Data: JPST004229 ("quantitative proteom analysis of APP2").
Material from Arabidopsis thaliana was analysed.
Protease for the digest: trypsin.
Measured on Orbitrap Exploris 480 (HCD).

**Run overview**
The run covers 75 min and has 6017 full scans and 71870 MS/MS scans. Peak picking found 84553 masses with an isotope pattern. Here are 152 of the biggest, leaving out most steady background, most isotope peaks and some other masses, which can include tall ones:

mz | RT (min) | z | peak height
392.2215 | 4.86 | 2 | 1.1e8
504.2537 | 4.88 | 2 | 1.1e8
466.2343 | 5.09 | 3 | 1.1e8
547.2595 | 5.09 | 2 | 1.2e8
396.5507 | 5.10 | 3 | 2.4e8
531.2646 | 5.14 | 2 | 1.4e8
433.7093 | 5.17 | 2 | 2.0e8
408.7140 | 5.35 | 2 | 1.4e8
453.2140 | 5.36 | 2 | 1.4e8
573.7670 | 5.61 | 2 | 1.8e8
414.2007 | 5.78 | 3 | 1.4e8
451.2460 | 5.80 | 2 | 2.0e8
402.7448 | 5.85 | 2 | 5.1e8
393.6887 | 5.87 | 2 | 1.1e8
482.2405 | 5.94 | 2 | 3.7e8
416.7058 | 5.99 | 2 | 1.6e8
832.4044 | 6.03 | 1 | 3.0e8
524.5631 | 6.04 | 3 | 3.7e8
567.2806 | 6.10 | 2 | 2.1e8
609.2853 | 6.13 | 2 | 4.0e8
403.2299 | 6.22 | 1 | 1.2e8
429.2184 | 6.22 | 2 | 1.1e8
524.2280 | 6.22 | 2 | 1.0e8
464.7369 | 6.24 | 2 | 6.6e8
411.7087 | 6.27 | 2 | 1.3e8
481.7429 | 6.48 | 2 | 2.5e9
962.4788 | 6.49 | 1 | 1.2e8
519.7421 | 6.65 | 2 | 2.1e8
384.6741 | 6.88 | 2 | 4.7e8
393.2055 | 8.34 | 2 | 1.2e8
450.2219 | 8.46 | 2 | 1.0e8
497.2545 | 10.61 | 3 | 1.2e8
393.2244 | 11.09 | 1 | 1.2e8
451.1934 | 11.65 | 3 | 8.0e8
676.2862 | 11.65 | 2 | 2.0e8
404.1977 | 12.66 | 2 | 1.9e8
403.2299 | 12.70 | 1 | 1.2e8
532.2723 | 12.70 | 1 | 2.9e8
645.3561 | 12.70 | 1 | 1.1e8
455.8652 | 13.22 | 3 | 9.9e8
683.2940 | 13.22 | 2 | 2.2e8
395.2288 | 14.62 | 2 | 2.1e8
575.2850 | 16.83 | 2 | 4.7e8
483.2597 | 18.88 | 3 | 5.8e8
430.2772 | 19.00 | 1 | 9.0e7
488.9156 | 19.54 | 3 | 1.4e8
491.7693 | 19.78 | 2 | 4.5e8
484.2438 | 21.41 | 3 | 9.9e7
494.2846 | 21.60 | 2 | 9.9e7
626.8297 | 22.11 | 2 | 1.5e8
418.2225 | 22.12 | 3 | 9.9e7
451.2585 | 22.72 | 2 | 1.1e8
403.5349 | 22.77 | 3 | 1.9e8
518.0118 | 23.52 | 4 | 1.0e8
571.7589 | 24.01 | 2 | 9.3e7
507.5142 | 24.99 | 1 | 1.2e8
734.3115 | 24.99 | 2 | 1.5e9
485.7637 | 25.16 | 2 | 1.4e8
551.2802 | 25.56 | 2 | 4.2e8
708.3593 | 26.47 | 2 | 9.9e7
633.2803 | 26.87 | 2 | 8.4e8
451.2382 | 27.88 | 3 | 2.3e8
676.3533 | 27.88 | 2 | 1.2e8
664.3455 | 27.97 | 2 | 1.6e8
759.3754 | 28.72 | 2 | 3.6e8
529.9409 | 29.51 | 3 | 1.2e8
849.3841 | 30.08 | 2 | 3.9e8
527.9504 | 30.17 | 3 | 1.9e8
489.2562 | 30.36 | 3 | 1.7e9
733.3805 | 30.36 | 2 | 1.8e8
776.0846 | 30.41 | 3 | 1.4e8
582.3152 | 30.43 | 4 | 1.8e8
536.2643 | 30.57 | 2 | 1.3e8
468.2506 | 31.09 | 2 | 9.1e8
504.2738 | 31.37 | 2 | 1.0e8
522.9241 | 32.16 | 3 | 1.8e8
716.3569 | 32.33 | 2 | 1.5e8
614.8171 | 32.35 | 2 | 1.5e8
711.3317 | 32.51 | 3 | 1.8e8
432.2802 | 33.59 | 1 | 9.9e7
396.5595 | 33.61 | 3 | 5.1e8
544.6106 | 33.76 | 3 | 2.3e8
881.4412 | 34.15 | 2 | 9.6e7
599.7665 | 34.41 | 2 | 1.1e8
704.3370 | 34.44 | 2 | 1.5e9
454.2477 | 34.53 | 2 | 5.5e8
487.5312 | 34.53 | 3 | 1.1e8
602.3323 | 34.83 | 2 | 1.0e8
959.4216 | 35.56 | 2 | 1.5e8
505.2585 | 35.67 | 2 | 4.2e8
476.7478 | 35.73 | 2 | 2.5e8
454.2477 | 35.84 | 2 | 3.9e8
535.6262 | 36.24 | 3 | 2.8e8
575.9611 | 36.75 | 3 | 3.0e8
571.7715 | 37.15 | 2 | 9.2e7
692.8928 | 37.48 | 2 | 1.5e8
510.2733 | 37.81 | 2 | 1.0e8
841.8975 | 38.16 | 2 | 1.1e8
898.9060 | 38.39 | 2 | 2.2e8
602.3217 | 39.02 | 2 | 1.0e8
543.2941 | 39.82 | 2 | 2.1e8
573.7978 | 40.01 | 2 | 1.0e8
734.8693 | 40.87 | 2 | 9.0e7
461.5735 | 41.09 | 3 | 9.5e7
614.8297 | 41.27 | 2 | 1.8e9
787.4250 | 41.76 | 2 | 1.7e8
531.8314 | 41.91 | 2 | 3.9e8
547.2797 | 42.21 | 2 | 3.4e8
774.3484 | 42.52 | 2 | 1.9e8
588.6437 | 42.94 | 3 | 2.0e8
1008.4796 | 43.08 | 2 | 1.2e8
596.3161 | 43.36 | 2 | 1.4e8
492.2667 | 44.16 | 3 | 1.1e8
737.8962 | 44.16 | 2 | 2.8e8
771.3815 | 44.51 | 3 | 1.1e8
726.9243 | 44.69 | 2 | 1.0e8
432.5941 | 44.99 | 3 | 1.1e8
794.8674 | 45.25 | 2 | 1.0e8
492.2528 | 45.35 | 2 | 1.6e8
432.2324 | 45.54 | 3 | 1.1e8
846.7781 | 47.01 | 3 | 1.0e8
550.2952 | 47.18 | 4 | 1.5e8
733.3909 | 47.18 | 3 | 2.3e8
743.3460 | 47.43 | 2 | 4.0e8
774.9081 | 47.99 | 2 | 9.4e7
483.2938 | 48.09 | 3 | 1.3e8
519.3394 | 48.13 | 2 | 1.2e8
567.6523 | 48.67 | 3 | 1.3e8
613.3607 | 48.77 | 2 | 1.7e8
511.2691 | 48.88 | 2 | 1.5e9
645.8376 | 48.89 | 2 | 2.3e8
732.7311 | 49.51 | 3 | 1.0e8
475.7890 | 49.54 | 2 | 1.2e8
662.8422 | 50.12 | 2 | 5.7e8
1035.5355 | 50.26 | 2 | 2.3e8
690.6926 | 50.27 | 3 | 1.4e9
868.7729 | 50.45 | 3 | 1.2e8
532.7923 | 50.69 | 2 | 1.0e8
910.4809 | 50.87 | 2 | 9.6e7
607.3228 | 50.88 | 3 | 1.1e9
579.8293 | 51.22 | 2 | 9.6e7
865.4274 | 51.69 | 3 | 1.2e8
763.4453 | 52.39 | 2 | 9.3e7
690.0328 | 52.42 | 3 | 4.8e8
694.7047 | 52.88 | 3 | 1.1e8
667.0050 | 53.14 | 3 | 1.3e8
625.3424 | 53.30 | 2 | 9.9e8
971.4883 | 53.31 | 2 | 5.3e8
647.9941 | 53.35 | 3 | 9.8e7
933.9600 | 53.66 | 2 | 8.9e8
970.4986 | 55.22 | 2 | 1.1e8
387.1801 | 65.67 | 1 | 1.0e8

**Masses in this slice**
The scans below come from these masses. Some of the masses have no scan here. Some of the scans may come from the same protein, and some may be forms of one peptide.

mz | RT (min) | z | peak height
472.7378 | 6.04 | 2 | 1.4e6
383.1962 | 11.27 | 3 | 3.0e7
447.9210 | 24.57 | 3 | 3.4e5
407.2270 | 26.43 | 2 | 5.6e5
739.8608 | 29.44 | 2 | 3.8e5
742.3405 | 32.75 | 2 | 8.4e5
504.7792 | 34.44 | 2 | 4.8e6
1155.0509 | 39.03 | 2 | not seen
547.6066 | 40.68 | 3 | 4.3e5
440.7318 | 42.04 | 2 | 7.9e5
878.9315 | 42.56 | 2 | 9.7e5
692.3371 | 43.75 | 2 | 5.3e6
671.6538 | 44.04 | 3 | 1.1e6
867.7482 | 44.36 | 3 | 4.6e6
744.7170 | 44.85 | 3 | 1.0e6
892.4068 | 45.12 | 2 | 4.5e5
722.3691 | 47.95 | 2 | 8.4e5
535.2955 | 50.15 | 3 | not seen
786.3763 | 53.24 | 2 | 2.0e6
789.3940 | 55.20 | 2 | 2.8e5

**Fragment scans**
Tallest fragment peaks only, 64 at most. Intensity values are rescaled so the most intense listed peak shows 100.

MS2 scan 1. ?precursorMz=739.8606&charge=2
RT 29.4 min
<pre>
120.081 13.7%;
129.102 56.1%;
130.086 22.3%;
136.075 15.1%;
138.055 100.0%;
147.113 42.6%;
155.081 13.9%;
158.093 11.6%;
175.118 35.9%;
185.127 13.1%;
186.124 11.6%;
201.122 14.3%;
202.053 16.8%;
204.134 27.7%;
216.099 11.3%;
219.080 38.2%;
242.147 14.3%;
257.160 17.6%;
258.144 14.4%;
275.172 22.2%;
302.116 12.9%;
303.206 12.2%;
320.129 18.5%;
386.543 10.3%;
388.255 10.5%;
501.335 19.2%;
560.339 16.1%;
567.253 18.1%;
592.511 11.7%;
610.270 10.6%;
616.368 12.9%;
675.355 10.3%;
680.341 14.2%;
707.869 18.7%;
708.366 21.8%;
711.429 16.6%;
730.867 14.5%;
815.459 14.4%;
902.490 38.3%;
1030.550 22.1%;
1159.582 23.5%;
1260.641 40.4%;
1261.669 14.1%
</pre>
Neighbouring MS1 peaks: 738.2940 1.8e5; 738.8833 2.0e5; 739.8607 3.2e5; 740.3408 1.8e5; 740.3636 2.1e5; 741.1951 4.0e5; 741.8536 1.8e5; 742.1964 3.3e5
Identified fragments: 129.102 y1-H2O+; 130.086 y1-NH3+; 147.113 y1+; 155.081 b2-CH4SO+; 216.099 QS internal; 219.080 b2+; 242.147 LQ internal; 257.160 y2-H2O+; 258.144 y2-NH3+; 275.172 y2+; 302.116 b3-H2O+; 320.129 b3+; 388.255 y3+; 501.335 y4+; 616.368 y5+; 815.459 y7+; 902.490 y8+; 1030.550 y9+; 1159.582 y10+; 1260.641 y11+
First choice: AM[Oxidation]TEQSAQDLLQK
Confidence: high
From: Pterin-4-alpha-carbinolamine dehydratase 2, mitochondrial (PDL2, Q6QJ72)

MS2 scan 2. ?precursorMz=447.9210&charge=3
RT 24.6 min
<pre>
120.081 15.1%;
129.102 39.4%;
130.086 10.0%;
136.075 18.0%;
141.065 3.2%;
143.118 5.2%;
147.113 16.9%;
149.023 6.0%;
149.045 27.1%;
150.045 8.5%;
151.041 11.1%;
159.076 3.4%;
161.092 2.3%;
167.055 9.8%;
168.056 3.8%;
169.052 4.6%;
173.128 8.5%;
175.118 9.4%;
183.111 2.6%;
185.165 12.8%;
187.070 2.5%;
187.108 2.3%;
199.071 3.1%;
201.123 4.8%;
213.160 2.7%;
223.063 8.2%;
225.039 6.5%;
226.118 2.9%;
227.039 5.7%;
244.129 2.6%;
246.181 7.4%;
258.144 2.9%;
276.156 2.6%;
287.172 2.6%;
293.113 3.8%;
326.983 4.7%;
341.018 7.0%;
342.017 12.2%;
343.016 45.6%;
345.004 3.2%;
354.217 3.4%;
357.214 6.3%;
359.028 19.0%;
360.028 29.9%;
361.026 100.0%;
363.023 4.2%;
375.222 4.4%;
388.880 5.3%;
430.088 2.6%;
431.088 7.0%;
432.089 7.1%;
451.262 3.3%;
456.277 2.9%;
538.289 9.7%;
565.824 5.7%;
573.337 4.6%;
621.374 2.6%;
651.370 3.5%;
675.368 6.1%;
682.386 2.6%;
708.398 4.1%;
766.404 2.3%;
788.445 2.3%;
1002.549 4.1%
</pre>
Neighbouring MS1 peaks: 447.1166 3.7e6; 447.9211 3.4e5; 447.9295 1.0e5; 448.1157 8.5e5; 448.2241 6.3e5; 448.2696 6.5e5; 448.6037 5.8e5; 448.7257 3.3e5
Identified fragments: 175.118 y1+; 287.172 y5++; 573.337 y5+; 682.386 b7+
First choice: KPAASINSPLSTR
Confidence: fairly high
From: Uncharacterized protein (AXX17_At5g05610, A0A178UFW7)

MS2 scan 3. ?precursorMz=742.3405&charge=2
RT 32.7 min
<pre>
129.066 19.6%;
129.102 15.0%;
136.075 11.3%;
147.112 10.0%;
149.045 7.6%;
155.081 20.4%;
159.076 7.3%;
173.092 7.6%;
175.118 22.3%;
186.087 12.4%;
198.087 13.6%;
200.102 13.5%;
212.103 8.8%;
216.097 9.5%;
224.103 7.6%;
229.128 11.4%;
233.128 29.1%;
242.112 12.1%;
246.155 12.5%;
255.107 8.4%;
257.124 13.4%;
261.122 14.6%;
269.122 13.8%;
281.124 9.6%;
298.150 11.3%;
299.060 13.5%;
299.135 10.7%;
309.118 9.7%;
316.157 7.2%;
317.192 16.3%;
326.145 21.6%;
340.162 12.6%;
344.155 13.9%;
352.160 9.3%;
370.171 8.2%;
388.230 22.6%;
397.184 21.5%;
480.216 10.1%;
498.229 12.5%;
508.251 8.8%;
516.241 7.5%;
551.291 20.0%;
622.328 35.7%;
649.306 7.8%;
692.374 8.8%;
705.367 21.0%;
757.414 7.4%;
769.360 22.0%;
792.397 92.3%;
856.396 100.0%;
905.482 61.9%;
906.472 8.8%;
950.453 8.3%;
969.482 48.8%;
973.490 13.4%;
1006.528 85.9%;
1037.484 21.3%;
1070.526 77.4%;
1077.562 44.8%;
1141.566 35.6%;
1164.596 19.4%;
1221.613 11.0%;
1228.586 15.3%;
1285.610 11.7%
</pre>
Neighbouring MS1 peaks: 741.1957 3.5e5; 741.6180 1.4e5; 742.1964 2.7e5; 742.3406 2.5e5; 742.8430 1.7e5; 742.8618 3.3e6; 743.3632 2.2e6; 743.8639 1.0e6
Identified fragments: 136.075 imm Y; 159.076 a2+; 175.118 y1+; 508.251 y4+; 649.306 y11++; 692.374 y6+; 757.414 y7-CH4SO+; 950.453 y8+; 973.490 y9-CH4SO+; 1037.484 y9+
First choice: GEPYSEEAISVM[Oxidation]R
Confidence: fairly high
From: Ribonuclease TUDOR 1 (TSN1, Q8VZG7)
Likely interfering peptide: AGAGSATLSM[Oxidation]AYAAAR [z=2] - 129.066 b2+; 200.102 b3+; 246.155 y2+; 257.124 b4+; 317.192 y3+; 344.155 b5+; 388.230 y4+; 516.241 b7+; 551.291 y5+; 622.328 y6+; 769.360 y7+; 856.396 y8+; 969.482 y9+; 1070.526 y10+; 1141.566 y11+; 1228.586 y12+; 1285.610 y13+

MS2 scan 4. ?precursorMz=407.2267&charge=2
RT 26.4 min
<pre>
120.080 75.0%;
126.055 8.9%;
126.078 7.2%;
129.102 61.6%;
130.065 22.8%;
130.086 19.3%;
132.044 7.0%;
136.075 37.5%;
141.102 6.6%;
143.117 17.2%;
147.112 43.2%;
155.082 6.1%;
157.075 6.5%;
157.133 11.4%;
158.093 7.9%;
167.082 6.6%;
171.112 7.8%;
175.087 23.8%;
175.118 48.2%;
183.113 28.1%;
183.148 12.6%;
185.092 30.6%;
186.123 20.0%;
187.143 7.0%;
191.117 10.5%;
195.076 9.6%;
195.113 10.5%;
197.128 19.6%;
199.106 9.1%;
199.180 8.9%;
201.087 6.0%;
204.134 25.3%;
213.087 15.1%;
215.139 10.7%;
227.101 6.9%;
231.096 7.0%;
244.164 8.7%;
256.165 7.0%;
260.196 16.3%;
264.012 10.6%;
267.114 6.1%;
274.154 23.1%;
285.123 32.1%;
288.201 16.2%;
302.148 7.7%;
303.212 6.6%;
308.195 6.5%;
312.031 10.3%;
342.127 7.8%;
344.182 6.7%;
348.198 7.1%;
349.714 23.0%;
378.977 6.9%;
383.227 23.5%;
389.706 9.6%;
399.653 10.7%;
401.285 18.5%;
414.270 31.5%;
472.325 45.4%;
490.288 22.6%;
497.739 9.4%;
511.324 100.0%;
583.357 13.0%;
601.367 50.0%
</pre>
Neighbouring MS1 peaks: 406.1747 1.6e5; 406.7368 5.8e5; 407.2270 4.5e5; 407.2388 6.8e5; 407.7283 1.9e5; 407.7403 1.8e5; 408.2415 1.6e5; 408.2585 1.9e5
Identified fragments: 158.093 y1-NH3+; 175.118 y1+; 185.092 a2+; 195.076 b2-H2O+; 213.087 b2+; 288.201 y2+; 342.127 b3+; 349.714 y6++; 401.285 y3+; 472.325 y4+; 583.357 y5-H2O+; 601.367 y5+
First choice: DPEAIIR
Confidence: low
Could also be: DPEALLR [low]
From: Bifunctional protein FolD 2 (FOLD2, Q9LHH7) (or a close relative)

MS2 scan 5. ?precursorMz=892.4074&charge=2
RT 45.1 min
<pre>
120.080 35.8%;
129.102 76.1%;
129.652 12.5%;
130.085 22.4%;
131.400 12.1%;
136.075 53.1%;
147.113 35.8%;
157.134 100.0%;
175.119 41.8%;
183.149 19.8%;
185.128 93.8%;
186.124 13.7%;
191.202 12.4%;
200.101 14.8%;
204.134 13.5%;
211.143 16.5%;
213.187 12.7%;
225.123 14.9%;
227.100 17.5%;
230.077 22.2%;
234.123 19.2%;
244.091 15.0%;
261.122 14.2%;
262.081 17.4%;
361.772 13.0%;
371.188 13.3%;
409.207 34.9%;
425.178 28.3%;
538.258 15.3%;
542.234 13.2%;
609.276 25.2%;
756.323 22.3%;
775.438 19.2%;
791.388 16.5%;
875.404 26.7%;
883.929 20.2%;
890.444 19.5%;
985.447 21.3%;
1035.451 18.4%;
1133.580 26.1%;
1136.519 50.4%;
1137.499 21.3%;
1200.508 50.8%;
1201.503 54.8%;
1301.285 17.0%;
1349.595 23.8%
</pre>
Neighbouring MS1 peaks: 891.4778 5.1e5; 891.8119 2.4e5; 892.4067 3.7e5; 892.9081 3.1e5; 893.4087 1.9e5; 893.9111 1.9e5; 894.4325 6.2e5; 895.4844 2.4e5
Identified fragments: 120.080 imm F; 129.102 y1-H2O+; 130.085 y1-NH3+; 147.113 y1+; 157.134 a2+; 185.128 b2+; 230.077 DGG internal; 244.091 ADG internal; 371.188 b4+; 409.207 y3+; 756.323 y6+; 791.388 y7-CH4SO+; 1200.508 y10+; 1201.503 y10+ 13C
First choice: ALADGGVTDEVM[Oxidation]AEFDK
Confidence: high
From: 3-oxoacyl-[acyl-carrier-protein] synthase II, chloroplastic (KAS2, Q9C9P4)

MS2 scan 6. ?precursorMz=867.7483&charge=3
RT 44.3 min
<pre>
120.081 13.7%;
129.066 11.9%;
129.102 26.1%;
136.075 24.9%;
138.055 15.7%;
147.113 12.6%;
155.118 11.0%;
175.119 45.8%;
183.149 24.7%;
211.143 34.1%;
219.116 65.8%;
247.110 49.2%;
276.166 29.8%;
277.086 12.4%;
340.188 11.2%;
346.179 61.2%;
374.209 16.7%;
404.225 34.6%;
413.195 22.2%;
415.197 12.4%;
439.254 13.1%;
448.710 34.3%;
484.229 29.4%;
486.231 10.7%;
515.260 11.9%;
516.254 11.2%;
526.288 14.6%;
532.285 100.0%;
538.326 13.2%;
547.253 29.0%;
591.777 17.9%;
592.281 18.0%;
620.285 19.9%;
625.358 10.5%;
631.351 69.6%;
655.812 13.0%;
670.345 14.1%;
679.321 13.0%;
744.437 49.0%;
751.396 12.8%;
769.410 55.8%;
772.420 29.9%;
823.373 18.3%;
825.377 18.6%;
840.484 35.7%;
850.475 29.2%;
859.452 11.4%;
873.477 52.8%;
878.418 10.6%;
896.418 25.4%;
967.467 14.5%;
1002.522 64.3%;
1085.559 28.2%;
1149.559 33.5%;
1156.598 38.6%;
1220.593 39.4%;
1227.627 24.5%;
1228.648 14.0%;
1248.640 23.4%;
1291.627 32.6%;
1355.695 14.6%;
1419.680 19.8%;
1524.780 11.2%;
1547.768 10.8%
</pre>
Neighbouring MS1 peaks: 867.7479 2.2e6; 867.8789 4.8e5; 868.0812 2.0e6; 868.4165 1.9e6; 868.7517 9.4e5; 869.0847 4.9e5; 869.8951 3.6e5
Identified fragments: 129.066 GA internal; 136.075 imm Y; 175.119 y1+; 219.116 a2+; 247.110 b2+; 276.166 y2+; 277.086 M[Oxidation]E internal; 346.179 b3+; 404.225 y3+; 415.197 b4-H2O+; 515.260 y4-NH3+; 516.254 b5-H2O+; 532.285 y4+; 631.351 y5+; 744.437 y6+; 825.377 b7+; 873.477 y7+; 878.418 b8-H2O+; 896.418 b8+; 967.467 b9+; 1002.522 y8+; 1085.559 y9-CH4SO+; 1149.559 y9+; 1156.598 y10-CH4SO+; 1220.593 y10+; 1227.627 y11-CH4SO+; 1291.627 y11+; 1355.695 y13-CH4SO+; 1419.680 y13+
First choice: M[Oxidation]VVSTYQAASGAGAAAM[Oxidation]EELVQQTR
Confidence: high
From: aspartate-semialdehyde dehydrogenase (Q9LQU9)

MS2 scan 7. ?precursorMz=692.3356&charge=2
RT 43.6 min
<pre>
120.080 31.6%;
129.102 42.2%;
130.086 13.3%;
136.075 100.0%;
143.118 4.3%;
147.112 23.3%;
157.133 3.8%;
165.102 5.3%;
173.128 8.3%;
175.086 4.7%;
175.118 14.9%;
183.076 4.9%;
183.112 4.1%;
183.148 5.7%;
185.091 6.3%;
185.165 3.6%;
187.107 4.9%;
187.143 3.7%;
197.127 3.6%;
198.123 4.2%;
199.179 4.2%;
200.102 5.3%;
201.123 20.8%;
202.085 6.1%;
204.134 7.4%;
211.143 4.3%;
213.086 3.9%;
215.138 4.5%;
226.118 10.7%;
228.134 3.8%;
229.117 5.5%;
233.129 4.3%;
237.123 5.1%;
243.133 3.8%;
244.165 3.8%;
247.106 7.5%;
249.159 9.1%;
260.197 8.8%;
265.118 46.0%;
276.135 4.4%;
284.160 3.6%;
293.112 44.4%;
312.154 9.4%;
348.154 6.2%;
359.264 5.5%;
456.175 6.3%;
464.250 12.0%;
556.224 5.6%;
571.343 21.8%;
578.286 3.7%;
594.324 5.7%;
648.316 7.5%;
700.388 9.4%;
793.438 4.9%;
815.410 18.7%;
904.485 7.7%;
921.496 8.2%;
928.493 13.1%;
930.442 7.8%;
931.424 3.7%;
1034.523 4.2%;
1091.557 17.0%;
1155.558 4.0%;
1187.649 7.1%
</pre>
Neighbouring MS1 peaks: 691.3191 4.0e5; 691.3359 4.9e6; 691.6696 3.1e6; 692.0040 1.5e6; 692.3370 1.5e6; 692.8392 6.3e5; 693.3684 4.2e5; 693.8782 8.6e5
Identified fragments: 129.102 y1-H2O+; 130.086 y1-NH3+; 136.075 imm Y; 147.112 y1+; 185.091 PD-CO internal; 201.123 LD-CO internal; 213.086 PD internal; 229.117 LD internal; 260.197 y2+; 265.118 a2+; 293.112 b2+; 312.154 PDV internal; 359.264 y3+; 456.175 b3+; 571.343 y5+; 700.388 y6+; 815.410 y7+; 928.493 y8+; 1091.557 y9+
First choice: YEYLDEPDVLK
Confidence: high
From: Glutathione S-transferase U13 (GSTU13, Q9FUS6)

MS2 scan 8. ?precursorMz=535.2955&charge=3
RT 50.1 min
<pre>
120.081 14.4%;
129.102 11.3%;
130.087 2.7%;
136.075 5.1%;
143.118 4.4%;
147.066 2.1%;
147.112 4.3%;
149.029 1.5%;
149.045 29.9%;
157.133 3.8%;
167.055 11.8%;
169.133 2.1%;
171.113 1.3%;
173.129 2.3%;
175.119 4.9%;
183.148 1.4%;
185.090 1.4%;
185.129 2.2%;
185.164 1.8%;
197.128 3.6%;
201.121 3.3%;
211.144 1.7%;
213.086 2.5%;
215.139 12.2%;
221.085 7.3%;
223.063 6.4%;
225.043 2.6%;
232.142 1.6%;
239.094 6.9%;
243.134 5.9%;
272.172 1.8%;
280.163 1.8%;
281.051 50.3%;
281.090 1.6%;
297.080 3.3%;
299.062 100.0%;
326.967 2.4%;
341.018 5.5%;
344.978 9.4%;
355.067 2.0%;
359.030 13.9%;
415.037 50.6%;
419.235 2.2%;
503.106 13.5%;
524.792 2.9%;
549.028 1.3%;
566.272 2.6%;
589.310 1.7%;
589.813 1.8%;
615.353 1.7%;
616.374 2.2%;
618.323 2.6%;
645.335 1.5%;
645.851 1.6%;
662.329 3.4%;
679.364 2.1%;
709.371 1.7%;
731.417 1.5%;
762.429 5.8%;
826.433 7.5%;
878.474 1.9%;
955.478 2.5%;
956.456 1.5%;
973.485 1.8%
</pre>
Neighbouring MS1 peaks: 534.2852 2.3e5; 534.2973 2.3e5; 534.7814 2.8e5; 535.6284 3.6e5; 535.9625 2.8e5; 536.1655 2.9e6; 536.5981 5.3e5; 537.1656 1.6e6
Identified fragments: 120.081 imm F; 175.119 y1+; 215.139 a2+; 232.142 y2+; 243.134 b2+; 524.792 y9++; 589.310 y10++; 589.813 y10++ 13C; 618.323 y5+; 645.851 y11++; 731.417 y6+; 878.474 y7+
First choice: EIALEGLFLKEEGR
Confidence: fairly high
From: ARM repeat superfamily protein (At2g26780, F4IVJ8)
Likely interfering peptide: LEFLM[Oxidation]FPR [z=2] - 272.172 y2+; 566.272 y4+; 679.364 y5+; 826.433 y6+; 955.478 y7+

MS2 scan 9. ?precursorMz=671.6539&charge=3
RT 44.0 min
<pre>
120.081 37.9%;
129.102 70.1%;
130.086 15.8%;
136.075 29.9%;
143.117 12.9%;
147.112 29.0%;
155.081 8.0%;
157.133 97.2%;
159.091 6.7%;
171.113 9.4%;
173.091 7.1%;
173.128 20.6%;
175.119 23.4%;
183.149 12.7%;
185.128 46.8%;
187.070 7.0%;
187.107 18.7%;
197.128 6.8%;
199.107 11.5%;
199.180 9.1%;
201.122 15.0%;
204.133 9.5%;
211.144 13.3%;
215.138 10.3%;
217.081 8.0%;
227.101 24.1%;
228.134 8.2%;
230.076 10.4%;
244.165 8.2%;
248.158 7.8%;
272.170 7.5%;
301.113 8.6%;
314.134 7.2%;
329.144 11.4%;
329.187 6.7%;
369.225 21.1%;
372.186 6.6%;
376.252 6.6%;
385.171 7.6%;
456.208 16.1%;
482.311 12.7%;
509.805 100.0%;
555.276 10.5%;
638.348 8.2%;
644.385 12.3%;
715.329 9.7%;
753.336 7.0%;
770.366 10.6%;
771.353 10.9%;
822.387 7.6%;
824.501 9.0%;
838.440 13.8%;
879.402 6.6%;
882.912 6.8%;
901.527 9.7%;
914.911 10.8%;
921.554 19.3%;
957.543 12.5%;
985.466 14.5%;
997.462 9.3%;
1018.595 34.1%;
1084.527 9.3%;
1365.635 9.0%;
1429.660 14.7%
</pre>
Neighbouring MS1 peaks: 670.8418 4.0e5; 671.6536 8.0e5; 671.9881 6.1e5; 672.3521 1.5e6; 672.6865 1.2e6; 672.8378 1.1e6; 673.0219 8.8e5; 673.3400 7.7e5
Relative to scan 5, this peptide measures about 229.14 Da heavier. The peaks in common include scan 5's b2+ and y1+. Moved by the same mass: scan 5's y3+ to 638.348 (y5+ here), y6+ to 985.466 (y8+ here), y10+ to 1429.660 (y12+ here).
Identified fragments: 120.081 imm F; 129.102 y1-H2O+; 130.086 y1-NH3+; 147.112 y1+; 157.133 a2+; 185.128 b2+; 230.076 DGG internal; 248.158 y2+; 301.113 ADGG internal; 329.144 DGGV internal; 376.252 y3+; 638.348 y5+; 715.329 y12++; 838.440 y7+; 879.402 y16++; 882.912 y17-CH4SO++; 914.911 y17++; 985.466 y8+; 1084.527 y9+; 1429.660 y12+
First choice: ALADGGVTDEVM[Oxidation]AEFDKTK
Confidence: high
From: 3-oxoacyl-[acyl-carrier-protein] synthase II, chloroplastic (KAS2, Q9C9P4)

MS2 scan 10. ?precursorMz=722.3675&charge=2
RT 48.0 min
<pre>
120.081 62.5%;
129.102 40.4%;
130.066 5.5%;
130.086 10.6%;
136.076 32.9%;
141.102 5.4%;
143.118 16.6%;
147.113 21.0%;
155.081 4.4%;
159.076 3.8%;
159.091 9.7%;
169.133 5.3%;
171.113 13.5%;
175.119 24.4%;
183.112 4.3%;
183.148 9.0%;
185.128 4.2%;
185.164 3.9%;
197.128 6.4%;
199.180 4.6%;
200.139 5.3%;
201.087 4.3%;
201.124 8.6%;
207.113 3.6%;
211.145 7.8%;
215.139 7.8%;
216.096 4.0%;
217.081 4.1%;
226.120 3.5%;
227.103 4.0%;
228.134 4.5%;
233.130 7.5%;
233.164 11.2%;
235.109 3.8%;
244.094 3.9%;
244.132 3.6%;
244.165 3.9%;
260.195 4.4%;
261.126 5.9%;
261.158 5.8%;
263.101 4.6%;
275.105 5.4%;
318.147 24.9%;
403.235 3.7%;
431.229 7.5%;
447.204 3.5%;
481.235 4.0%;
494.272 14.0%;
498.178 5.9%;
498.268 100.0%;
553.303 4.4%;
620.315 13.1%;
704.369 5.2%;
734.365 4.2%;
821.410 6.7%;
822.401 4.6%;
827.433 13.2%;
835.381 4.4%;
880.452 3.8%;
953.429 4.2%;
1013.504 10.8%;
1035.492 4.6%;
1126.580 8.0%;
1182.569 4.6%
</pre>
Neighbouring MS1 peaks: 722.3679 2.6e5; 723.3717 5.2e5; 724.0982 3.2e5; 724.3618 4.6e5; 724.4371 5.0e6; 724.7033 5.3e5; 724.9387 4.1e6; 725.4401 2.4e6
Identified fragments: 143.118 a2+; 159.091 imm W; 171.113 b2+; 175.119 y1+; 318.147 b3+; 403.235 a4+; 431.229 b4+; 447.204 M[Oxidation]LW internal; 481.235 y4-NH3+; 498.268 y4+; 827.433 y7+; 1013.504 y8+; 1126.580 y9+
First choice: AVM[Oxidation]LWTLDPPER
Confidence: high
From: Annexin D2 (ANN2, Q9XEE2)

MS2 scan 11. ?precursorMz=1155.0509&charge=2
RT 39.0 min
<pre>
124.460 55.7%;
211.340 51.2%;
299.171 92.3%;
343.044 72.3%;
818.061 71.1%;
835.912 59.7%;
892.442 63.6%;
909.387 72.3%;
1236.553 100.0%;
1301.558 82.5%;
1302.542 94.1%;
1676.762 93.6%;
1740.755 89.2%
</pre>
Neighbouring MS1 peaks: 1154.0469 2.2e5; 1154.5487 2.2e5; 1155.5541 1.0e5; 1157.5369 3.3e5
Identified fragments: no ion series assigned
First choice: unidentified

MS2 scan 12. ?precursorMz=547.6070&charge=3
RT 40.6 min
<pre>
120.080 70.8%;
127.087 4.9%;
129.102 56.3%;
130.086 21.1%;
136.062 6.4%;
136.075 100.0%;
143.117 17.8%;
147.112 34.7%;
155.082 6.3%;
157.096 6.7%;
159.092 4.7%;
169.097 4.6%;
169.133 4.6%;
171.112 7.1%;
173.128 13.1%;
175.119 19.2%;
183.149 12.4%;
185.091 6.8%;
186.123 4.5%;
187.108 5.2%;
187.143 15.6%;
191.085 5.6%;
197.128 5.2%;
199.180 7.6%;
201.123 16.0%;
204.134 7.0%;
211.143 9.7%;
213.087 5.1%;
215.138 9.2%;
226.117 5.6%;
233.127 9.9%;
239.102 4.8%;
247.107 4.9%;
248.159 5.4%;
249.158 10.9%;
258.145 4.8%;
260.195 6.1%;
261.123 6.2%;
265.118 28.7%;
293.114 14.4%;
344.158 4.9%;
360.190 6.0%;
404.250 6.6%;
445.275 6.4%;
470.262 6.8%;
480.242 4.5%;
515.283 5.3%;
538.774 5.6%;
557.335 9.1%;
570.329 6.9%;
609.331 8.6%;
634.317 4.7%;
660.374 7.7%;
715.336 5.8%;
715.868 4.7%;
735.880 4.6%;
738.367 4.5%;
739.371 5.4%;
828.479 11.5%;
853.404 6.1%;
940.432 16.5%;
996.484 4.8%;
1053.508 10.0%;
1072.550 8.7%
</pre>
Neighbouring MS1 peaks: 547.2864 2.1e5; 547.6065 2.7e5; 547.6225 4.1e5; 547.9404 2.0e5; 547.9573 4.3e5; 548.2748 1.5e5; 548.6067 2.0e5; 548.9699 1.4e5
Relative to scan 7, the neutral mass is about 257.14 Da heavier. Shared peaks include scan 7's b2+ and y1+. Moved by the same mass: scan 7's y5+ to 828.479 (y7+ here), y7+ to 1072.550 (y9+ here).
Identified fragments: 129.102 y1-H2O+; 130.086 y1-NH3+; 136.075 imm Y; 147.112 y1+; 258.145 y2-H2O+; 265.118 a2+; 293.114 b2+; 404.250 y3+; 470.262 y8-H2O++; 739.371 y12++; 828.479 y7+; 1072.550 y9+
First choice: YEYLDEPDVLKEK
Confidence: high
From: Glutathione S-transferase U13 (GSTU13, Q9FUS6)

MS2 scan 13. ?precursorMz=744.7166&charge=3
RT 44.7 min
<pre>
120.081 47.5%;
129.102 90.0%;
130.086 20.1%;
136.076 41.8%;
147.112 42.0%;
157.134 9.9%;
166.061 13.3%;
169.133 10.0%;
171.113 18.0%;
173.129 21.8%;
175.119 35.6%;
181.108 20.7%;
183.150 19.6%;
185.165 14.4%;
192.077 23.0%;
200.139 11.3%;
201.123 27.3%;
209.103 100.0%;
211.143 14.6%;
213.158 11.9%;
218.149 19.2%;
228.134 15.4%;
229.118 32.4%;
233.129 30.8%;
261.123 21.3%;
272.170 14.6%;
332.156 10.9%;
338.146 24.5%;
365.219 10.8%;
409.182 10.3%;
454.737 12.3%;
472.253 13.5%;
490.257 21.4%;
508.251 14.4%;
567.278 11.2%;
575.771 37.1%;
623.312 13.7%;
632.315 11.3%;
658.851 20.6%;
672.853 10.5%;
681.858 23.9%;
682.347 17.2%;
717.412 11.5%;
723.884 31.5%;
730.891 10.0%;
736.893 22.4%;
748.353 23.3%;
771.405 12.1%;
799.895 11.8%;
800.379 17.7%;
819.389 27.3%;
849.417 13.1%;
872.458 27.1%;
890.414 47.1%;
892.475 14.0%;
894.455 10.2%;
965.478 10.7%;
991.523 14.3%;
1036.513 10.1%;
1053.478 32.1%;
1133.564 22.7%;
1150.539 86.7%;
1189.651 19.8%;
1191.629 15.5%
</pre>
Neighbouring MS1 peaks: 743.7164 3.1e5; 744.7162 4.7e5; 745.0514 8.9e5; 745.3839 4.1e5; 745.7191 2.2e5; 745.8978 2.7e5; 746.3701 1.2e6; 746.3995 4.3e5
Identified fragments: 120.081 imm F; 129.102 y1-H2O+; 130.086 y1-NH3+; 136.076 imm Y; 147.112 y1+; 181.108 a2+; 200.139 y2-H2O+; 201.123 y2-NH3+; 209.103 b2+; 218.149 y2+; 338.146 b3+; 365.219 y3+; 409.182 b4+; 508.251 b5+; 849.417 b15++; 892.475 y8+; 1189.651 y11+
First choice: AHEAVKPYM[Oxidation]PTVEEVVAFAK
Confidence: high
From: Glutathione S-transferase U13 (GSTU13, Q9FUS6)

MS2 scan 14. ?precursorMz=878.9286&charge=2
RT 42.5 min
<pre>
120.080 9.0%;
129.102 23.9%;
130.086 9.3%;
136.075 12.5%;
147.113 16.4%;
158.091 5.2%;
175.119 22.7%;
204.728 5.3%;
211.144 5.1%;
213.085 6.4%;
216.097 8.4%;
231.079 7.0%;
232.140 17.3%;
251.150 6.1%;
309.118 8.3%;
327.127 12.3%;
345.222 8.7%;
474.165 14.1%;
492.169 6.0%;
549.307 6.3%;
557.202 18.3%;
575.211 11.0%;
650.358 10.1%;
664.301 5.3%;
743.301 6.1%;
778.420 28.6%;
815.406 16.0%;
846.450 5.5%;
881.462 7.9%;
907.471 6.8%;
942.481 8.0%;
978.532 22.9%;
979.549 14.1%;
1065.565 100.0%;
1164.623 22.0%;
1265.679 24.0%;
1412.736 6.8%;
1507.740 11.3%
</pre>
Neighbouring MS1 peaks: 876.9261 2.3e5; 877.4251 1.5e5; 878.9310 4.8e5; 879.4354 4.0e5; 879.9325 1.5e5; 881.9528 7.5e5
Identified fragments: 120.080 imm F; 158.091 y1-NH3+; 175.119 y1+; 216.097 SQ internal; 232.140 y2+; 327.127 b3-H2O+; 345.222 y3+; 474.165 b4-H2O+; 492.169 b4+; 549.307 y5+; 575.211 b5-H2O+; 650.358 y6+; 778.420 y8+; 978.532 y10+; 1065.565 y11+; 1164.623 y12+; 1265.679 y13+; 1412.736 y14+
First choice: ESQM[Oxidation]TVSVTGATGFIGR
Confidence: high
From: Epimerase family protein SDR39U1 homolog, chloroplastic (GC1, Q9SJU9)

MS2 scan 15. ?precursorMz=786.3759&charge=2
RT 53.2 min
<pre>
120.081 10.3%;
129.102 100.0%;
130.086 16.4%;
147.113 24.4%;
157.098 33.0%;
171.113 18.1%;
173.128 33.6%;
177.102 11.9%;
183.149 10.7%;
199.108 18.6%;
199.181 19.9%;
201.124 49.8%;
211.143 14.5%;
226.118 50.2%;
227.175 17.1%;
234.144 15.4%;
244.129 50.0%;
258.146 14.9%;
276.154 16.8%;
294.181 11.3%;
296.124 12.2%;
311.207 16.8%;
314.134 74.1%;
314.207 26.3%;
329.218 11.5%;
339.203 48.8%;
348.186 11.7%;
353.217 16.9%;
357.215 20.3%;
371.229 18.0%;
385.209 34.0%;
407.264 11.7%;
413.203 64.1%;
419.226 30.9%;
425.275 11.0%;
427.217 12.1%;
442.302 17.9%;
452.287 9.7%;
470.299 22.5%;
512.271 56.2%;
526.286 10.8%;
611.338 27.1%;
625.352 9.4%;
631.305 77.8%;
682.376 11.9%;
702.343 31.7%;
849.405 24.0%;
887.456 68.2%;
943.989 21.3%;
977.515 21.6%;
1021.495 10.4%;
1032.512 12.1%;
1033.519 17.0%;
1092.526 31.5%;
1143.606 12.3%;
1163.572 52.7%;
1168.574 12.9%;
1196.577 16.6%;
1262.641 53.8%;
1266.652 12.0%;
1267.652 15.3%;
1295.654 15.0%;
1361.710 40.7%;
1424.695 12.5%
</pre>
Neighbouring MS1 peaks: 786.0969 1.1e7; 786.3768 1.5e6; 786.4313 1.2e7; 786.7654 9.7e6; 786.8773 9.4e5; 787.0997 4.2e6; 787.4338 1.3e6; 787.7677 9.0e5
Identified fragments: 120.081 imm F; 129.102 y1-H2O+; 130.086 y1-NH3+; 147.113 y1+; 244.129 y2-H2O+; 258.146 b2+; 353.217 b3-H2O+; 371.229 b3+; 631.305 b5+; 702.343 b6+
First choice: KEIEMAM[Oxidation]VQFSDK
Confidence: medium
From: Uncharacterized protein (AXX17_At5g27230, A0A178UAG0), if the peptide is right
Likely interfering peptide: GVSLLLPTDVVVADKFAPDANSK [z=3] - 157.098 b2+; 234.144 y2+; 348.186 y3+; 357.215 b4+; 419.226 y4+; 470.299 b5+; 849.405 y8+; 1092.526 y10+; 1163.572 y11+; 1262.641 y12+; 1361.710 y13+

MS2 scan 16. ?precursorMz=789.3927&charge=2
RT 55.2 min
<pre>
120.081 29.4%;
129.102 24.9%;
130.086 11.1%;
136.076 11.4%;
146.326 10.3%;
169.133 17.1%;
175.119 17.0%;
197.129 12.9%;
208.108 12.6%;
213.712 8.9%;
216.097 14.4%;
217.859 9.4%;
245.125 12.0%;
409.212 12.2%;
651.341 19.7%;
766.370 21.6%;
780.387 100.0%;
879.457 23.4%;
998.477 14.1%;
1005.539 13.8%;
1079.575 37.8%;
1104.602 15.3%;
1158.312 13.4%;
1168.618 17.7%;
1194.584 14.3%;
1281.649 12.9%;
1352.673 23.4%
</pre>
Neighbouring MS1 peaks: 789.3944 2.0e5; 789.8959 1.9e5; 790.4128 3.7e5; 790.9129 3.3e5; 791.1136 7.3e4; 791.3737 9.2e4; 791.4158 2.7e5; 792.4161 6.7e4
Identified fragments: 120.081 imm F; 175.119 y1+; 208.108 b2-H2O+; 245.125 y2-NH3+; 409.212 y3+; 651.341 y5+; 766.370 y6+; 780.387 precursor-H2O++; 879.457 y7+; 1079.575 y9+; 1194.584 y10+; 1281.649 y11+; 1352.673 y12+
First choice: QPASDSLLDELFSR
Confidence: high
From: Farnesylcysteine lyase (FCLY, P57681)

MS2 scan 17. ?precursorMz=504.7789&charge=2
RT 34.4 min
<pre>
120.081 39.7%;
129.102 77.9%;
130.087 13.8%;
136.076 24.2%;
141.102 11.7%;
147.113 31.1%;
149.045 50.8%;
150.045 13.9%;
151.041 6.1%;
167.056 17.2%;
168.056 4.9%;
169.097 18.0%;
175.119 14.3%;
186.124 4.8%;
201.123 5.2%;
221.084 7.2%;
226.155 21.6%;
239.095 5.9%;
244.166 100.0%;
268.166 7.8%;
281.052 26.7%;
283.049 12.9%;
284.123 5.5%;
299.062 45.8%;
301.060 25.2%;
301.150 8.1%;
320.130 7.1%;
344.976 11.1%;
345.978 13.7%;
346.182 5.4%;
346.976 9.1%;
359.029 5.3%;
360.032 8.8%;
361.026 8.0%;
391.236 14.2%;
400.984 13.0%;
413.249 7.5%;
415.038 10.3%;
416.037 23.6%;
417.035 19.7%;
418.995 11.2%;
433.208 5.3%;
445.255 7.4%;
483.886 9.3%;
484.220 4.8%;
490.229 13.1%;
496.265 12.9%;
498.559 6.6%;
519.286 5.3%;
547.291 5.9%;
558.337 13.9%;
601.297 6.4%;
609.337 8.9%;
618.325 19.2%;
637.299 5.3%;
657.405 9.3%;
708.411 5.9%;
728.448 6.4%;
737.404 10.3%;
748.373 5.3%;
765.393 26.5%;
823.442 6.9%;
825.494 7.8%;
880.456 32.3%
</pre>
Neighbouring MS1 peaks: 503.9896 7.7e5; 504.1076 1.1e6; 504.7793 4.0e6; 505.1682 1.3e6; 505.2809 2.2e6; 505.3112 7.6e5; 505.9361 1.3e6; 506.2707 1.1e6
Identified fragments: 120.081 imm F; 129.102 y1-H2O+; 130.087 y1-NH3+; 147.113 y1+; 169.097 b2-NH3+; 186.124 b2+; 226.155 y2-H2O+; 244.166 y2+; 284.123 b3-NH3+; 301.150 b3+; 391.236 y3+; 433.208 DVFA internal; 496.265 precursor-NH3++; 547.291 b5+; 601.297 b6-NH3+; 609.337 y5+; 618.325 b6+; 708.411 y6+; 748.373 b7-NH3+; 765.393 b7+; 823.442 y7+; 880.456 y8+
First choice: KGDVFAFPK
Confidence: high
From: Germin-like protein subfamily 2 member 1 (GLP4, P94014)
Likely interfering peptide: LAPAVIVGGGR [z=2] - 175.119 y1+; 346.182 y4+; 445.255 y5+; 558.337 y6+; 657.405 y7+; 825.494 y9+

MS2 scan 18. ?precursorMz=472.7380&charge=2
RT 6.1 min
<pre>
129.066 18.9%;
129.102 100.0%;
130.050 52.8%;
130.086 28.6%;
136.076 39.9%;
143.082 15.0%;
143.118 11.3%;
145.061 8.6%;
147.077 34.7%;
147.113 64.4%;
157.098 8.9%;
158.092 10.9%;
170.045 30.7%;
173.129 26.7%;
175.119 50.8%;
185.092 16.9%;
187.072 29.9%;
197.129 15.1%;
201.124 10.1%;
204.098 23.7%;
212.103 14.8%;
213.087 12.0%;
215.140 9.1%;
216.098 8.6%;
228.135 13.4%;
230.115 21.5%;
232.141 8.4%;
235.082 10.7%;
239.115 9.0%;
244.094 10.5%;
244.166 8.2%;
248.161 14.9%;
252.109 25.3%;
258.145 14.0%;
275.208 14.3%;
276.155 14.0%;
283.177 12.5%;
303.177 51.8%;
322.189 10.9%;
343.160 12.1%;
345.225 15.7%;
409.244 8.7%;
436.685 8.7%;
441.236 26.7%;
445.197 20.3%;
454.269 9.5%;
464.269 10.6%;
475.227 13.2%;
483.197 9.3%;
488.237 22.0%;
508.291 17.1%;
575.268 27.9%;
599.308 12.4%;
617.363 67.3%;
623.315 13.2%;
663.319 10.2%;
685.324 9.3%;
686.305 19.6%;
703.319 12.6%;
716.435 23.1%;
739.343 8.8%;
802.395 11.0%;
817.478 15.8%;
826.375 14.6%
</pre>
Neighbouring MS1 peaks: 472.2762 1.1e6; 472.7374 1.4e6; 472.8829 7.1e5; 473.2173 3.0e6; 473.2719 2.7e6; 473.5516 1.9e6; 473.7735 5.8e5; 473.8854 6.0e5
Identified fragments: 129.102 y1-H2O+; 130.086 y1-NH3+; 143.082 b2+; 147.113 y1+; 258.145 y2-H2O+; 276.155 y2+; 343.160 y6-H2O++; 488.237 y4+; 575.268 y5+; 686.305 y6-NH3+; 802.395 y7+
First choice: AAVQSPDEK
Confidence: high
From: Ribonuclease TUDOR 1 (TSN1, Q8VZG7)

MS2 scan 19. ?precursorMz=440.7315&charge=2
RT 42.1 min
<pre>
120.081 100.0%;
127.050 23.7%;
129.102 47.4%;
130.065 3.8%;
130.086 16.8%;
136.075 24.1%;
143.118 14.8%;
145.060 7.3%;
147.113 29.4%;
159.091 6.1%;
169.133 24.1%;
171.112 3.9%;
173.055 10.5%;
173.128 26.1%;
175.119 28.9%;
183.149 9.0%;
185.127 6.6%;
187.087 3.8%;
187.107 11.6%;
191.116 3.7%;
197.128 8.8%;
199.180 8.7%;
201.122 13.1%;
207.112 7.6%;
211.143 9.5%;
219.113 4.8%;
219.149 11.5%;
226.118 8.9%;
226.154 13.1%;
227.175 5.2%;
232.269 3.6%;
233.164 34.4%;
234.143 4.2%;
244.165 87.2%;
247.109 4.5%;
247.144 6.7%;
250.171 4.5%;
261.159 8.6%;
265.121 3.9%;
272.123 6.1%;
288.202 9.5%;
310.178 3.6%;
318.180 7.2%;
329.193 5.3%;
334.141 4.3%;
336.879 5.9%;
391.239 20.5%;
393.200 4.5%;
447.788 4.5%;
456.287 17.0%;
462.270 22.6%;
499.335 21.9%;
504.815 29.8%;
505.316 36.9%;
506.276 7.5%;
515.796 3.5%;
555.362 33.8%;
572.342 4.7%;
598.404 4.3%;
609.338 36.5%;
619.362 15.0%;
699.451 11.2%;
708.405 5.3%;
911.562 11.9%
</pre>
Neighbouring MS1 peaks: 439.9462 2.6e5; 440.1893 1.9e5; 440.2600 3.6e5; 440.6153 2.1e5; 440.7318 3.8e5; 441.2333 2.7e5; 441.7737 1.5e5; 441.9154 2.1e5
Against scan 17, the neutral mass is about 128.09 Da lighter. Recurring here: that scan's y1+, y2+, y5+ and y6+. Moved by the same mass: scan 17's b3+ to 173.055 (b2+ here).
Identified fragments: 120.081 imm F; 129.102 y1-H2O+; 130.086 y1-NH3+; 145.060 a2+; 147.113 y1+; 173.055 b2+; 226.154 y2-H2O+; 244.165 y2+; 272.123 b3+; 318.180 VFA internal; 462.270 y4+; 609.338 y5+; 708.405 y6+
First choice: GDVFAFPK
Confidence: high
From: Germin-like protein subfamily 2 member 1 (GLP4, P94014)

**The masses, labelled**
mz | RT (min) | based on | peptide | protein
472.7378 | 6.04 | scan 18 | AAVQSPDEK | TSN1
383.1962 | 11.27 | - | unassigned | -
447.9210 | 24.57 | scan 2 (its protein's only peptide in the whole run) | KPAASINSPLSTR | Uncharacterized protein (A0A178UFW7) (rests on one peptide)
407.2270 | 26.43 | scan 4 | DPEAIIR (I or L uncertain) | FOLD2 (or a close relative)
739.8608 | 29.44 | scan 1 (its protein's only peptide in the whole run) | AM[Oxidation]TEQSAQDLLQK | PDL2 (rests on one peptide)
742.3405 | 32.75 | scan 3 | GEPYSEEAISVM[Oxidation]R | TSN1
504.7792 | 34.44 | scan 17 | KGDVFAFPK | GLP4
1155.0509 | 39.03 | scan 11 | unassigned | -
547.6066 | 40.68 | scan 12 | YEYLDEPDVLKEK | GSTU13
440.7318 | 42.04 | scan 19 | GDVFAFPK | GLP4
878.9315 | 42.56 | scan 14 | ESQM[Oxidation]TVSVTGATGFIGR | GC1
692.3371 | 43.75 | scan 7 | YEYLDEPDVLK | GSTU13
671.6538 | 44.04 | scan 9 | ALADGGVTDEVM[Oxidation]AEFDKTK | KAS2
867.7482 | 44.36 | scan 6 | M[Oxidation]VVSTYQAASGAGAAAM[Oxidation]EELVQQTR | aspartate-semialdehyde dehydrogenase (Q9LQU9)
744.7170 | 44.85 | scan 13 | AHEAVKPYM[Oxidation]PTVEEVVAFAK | GSTU13
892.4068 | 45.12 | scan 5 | ALADGGVTDEVM[Oxidation]AEFDK | KAS2
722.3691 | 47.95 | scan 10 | AVM[Oxidation]LWTLDPPER | ANN2
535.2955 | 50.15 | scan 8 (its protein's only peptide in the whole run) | EIALEGLFLKEEGR | ARM repeat superfamily protein (F4IVJ8) (rests on one peptide)
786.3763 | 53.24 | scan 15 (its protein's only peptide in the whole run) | KEIEMAM[Oxidation]VQFSDK (uncertain) | Uncharacterized protein (A0A178UAG0), if the peptide is right (rests on one peptide)
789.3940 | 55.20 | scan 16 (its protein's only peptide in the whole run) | QPASDSLLDELFSR | FCLY (rests on one peptide)

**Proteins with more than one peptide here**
- Scans 3 and 18: 2 peptides of Ribonuclease TUDOR 1 (TSN1, Q8VZG7). These scans cover residues 626-638 and 810-818 of its 991 residues.
- Scans 5 and 9: 2 peptides of 3-oxoacyl-[acyl-carrier-protein] synthase II, chloroplastic (KAS2, Q9C9P4). These scans cover residues 211-229 of its 541 residues.
- Scans 7, 12 and 13: 3 peptides of Glutathione S-transferase U13 (GSTU13, Q9FUS6). These scans cover residues 32-44 and 202-221 of its 227 residues.
- Scans 17 and 19: 2 peptides of Germin-like protein subfamily 2 member 1 (GLP4, P94014). These scans cover residues 143-151 of its 219 residues.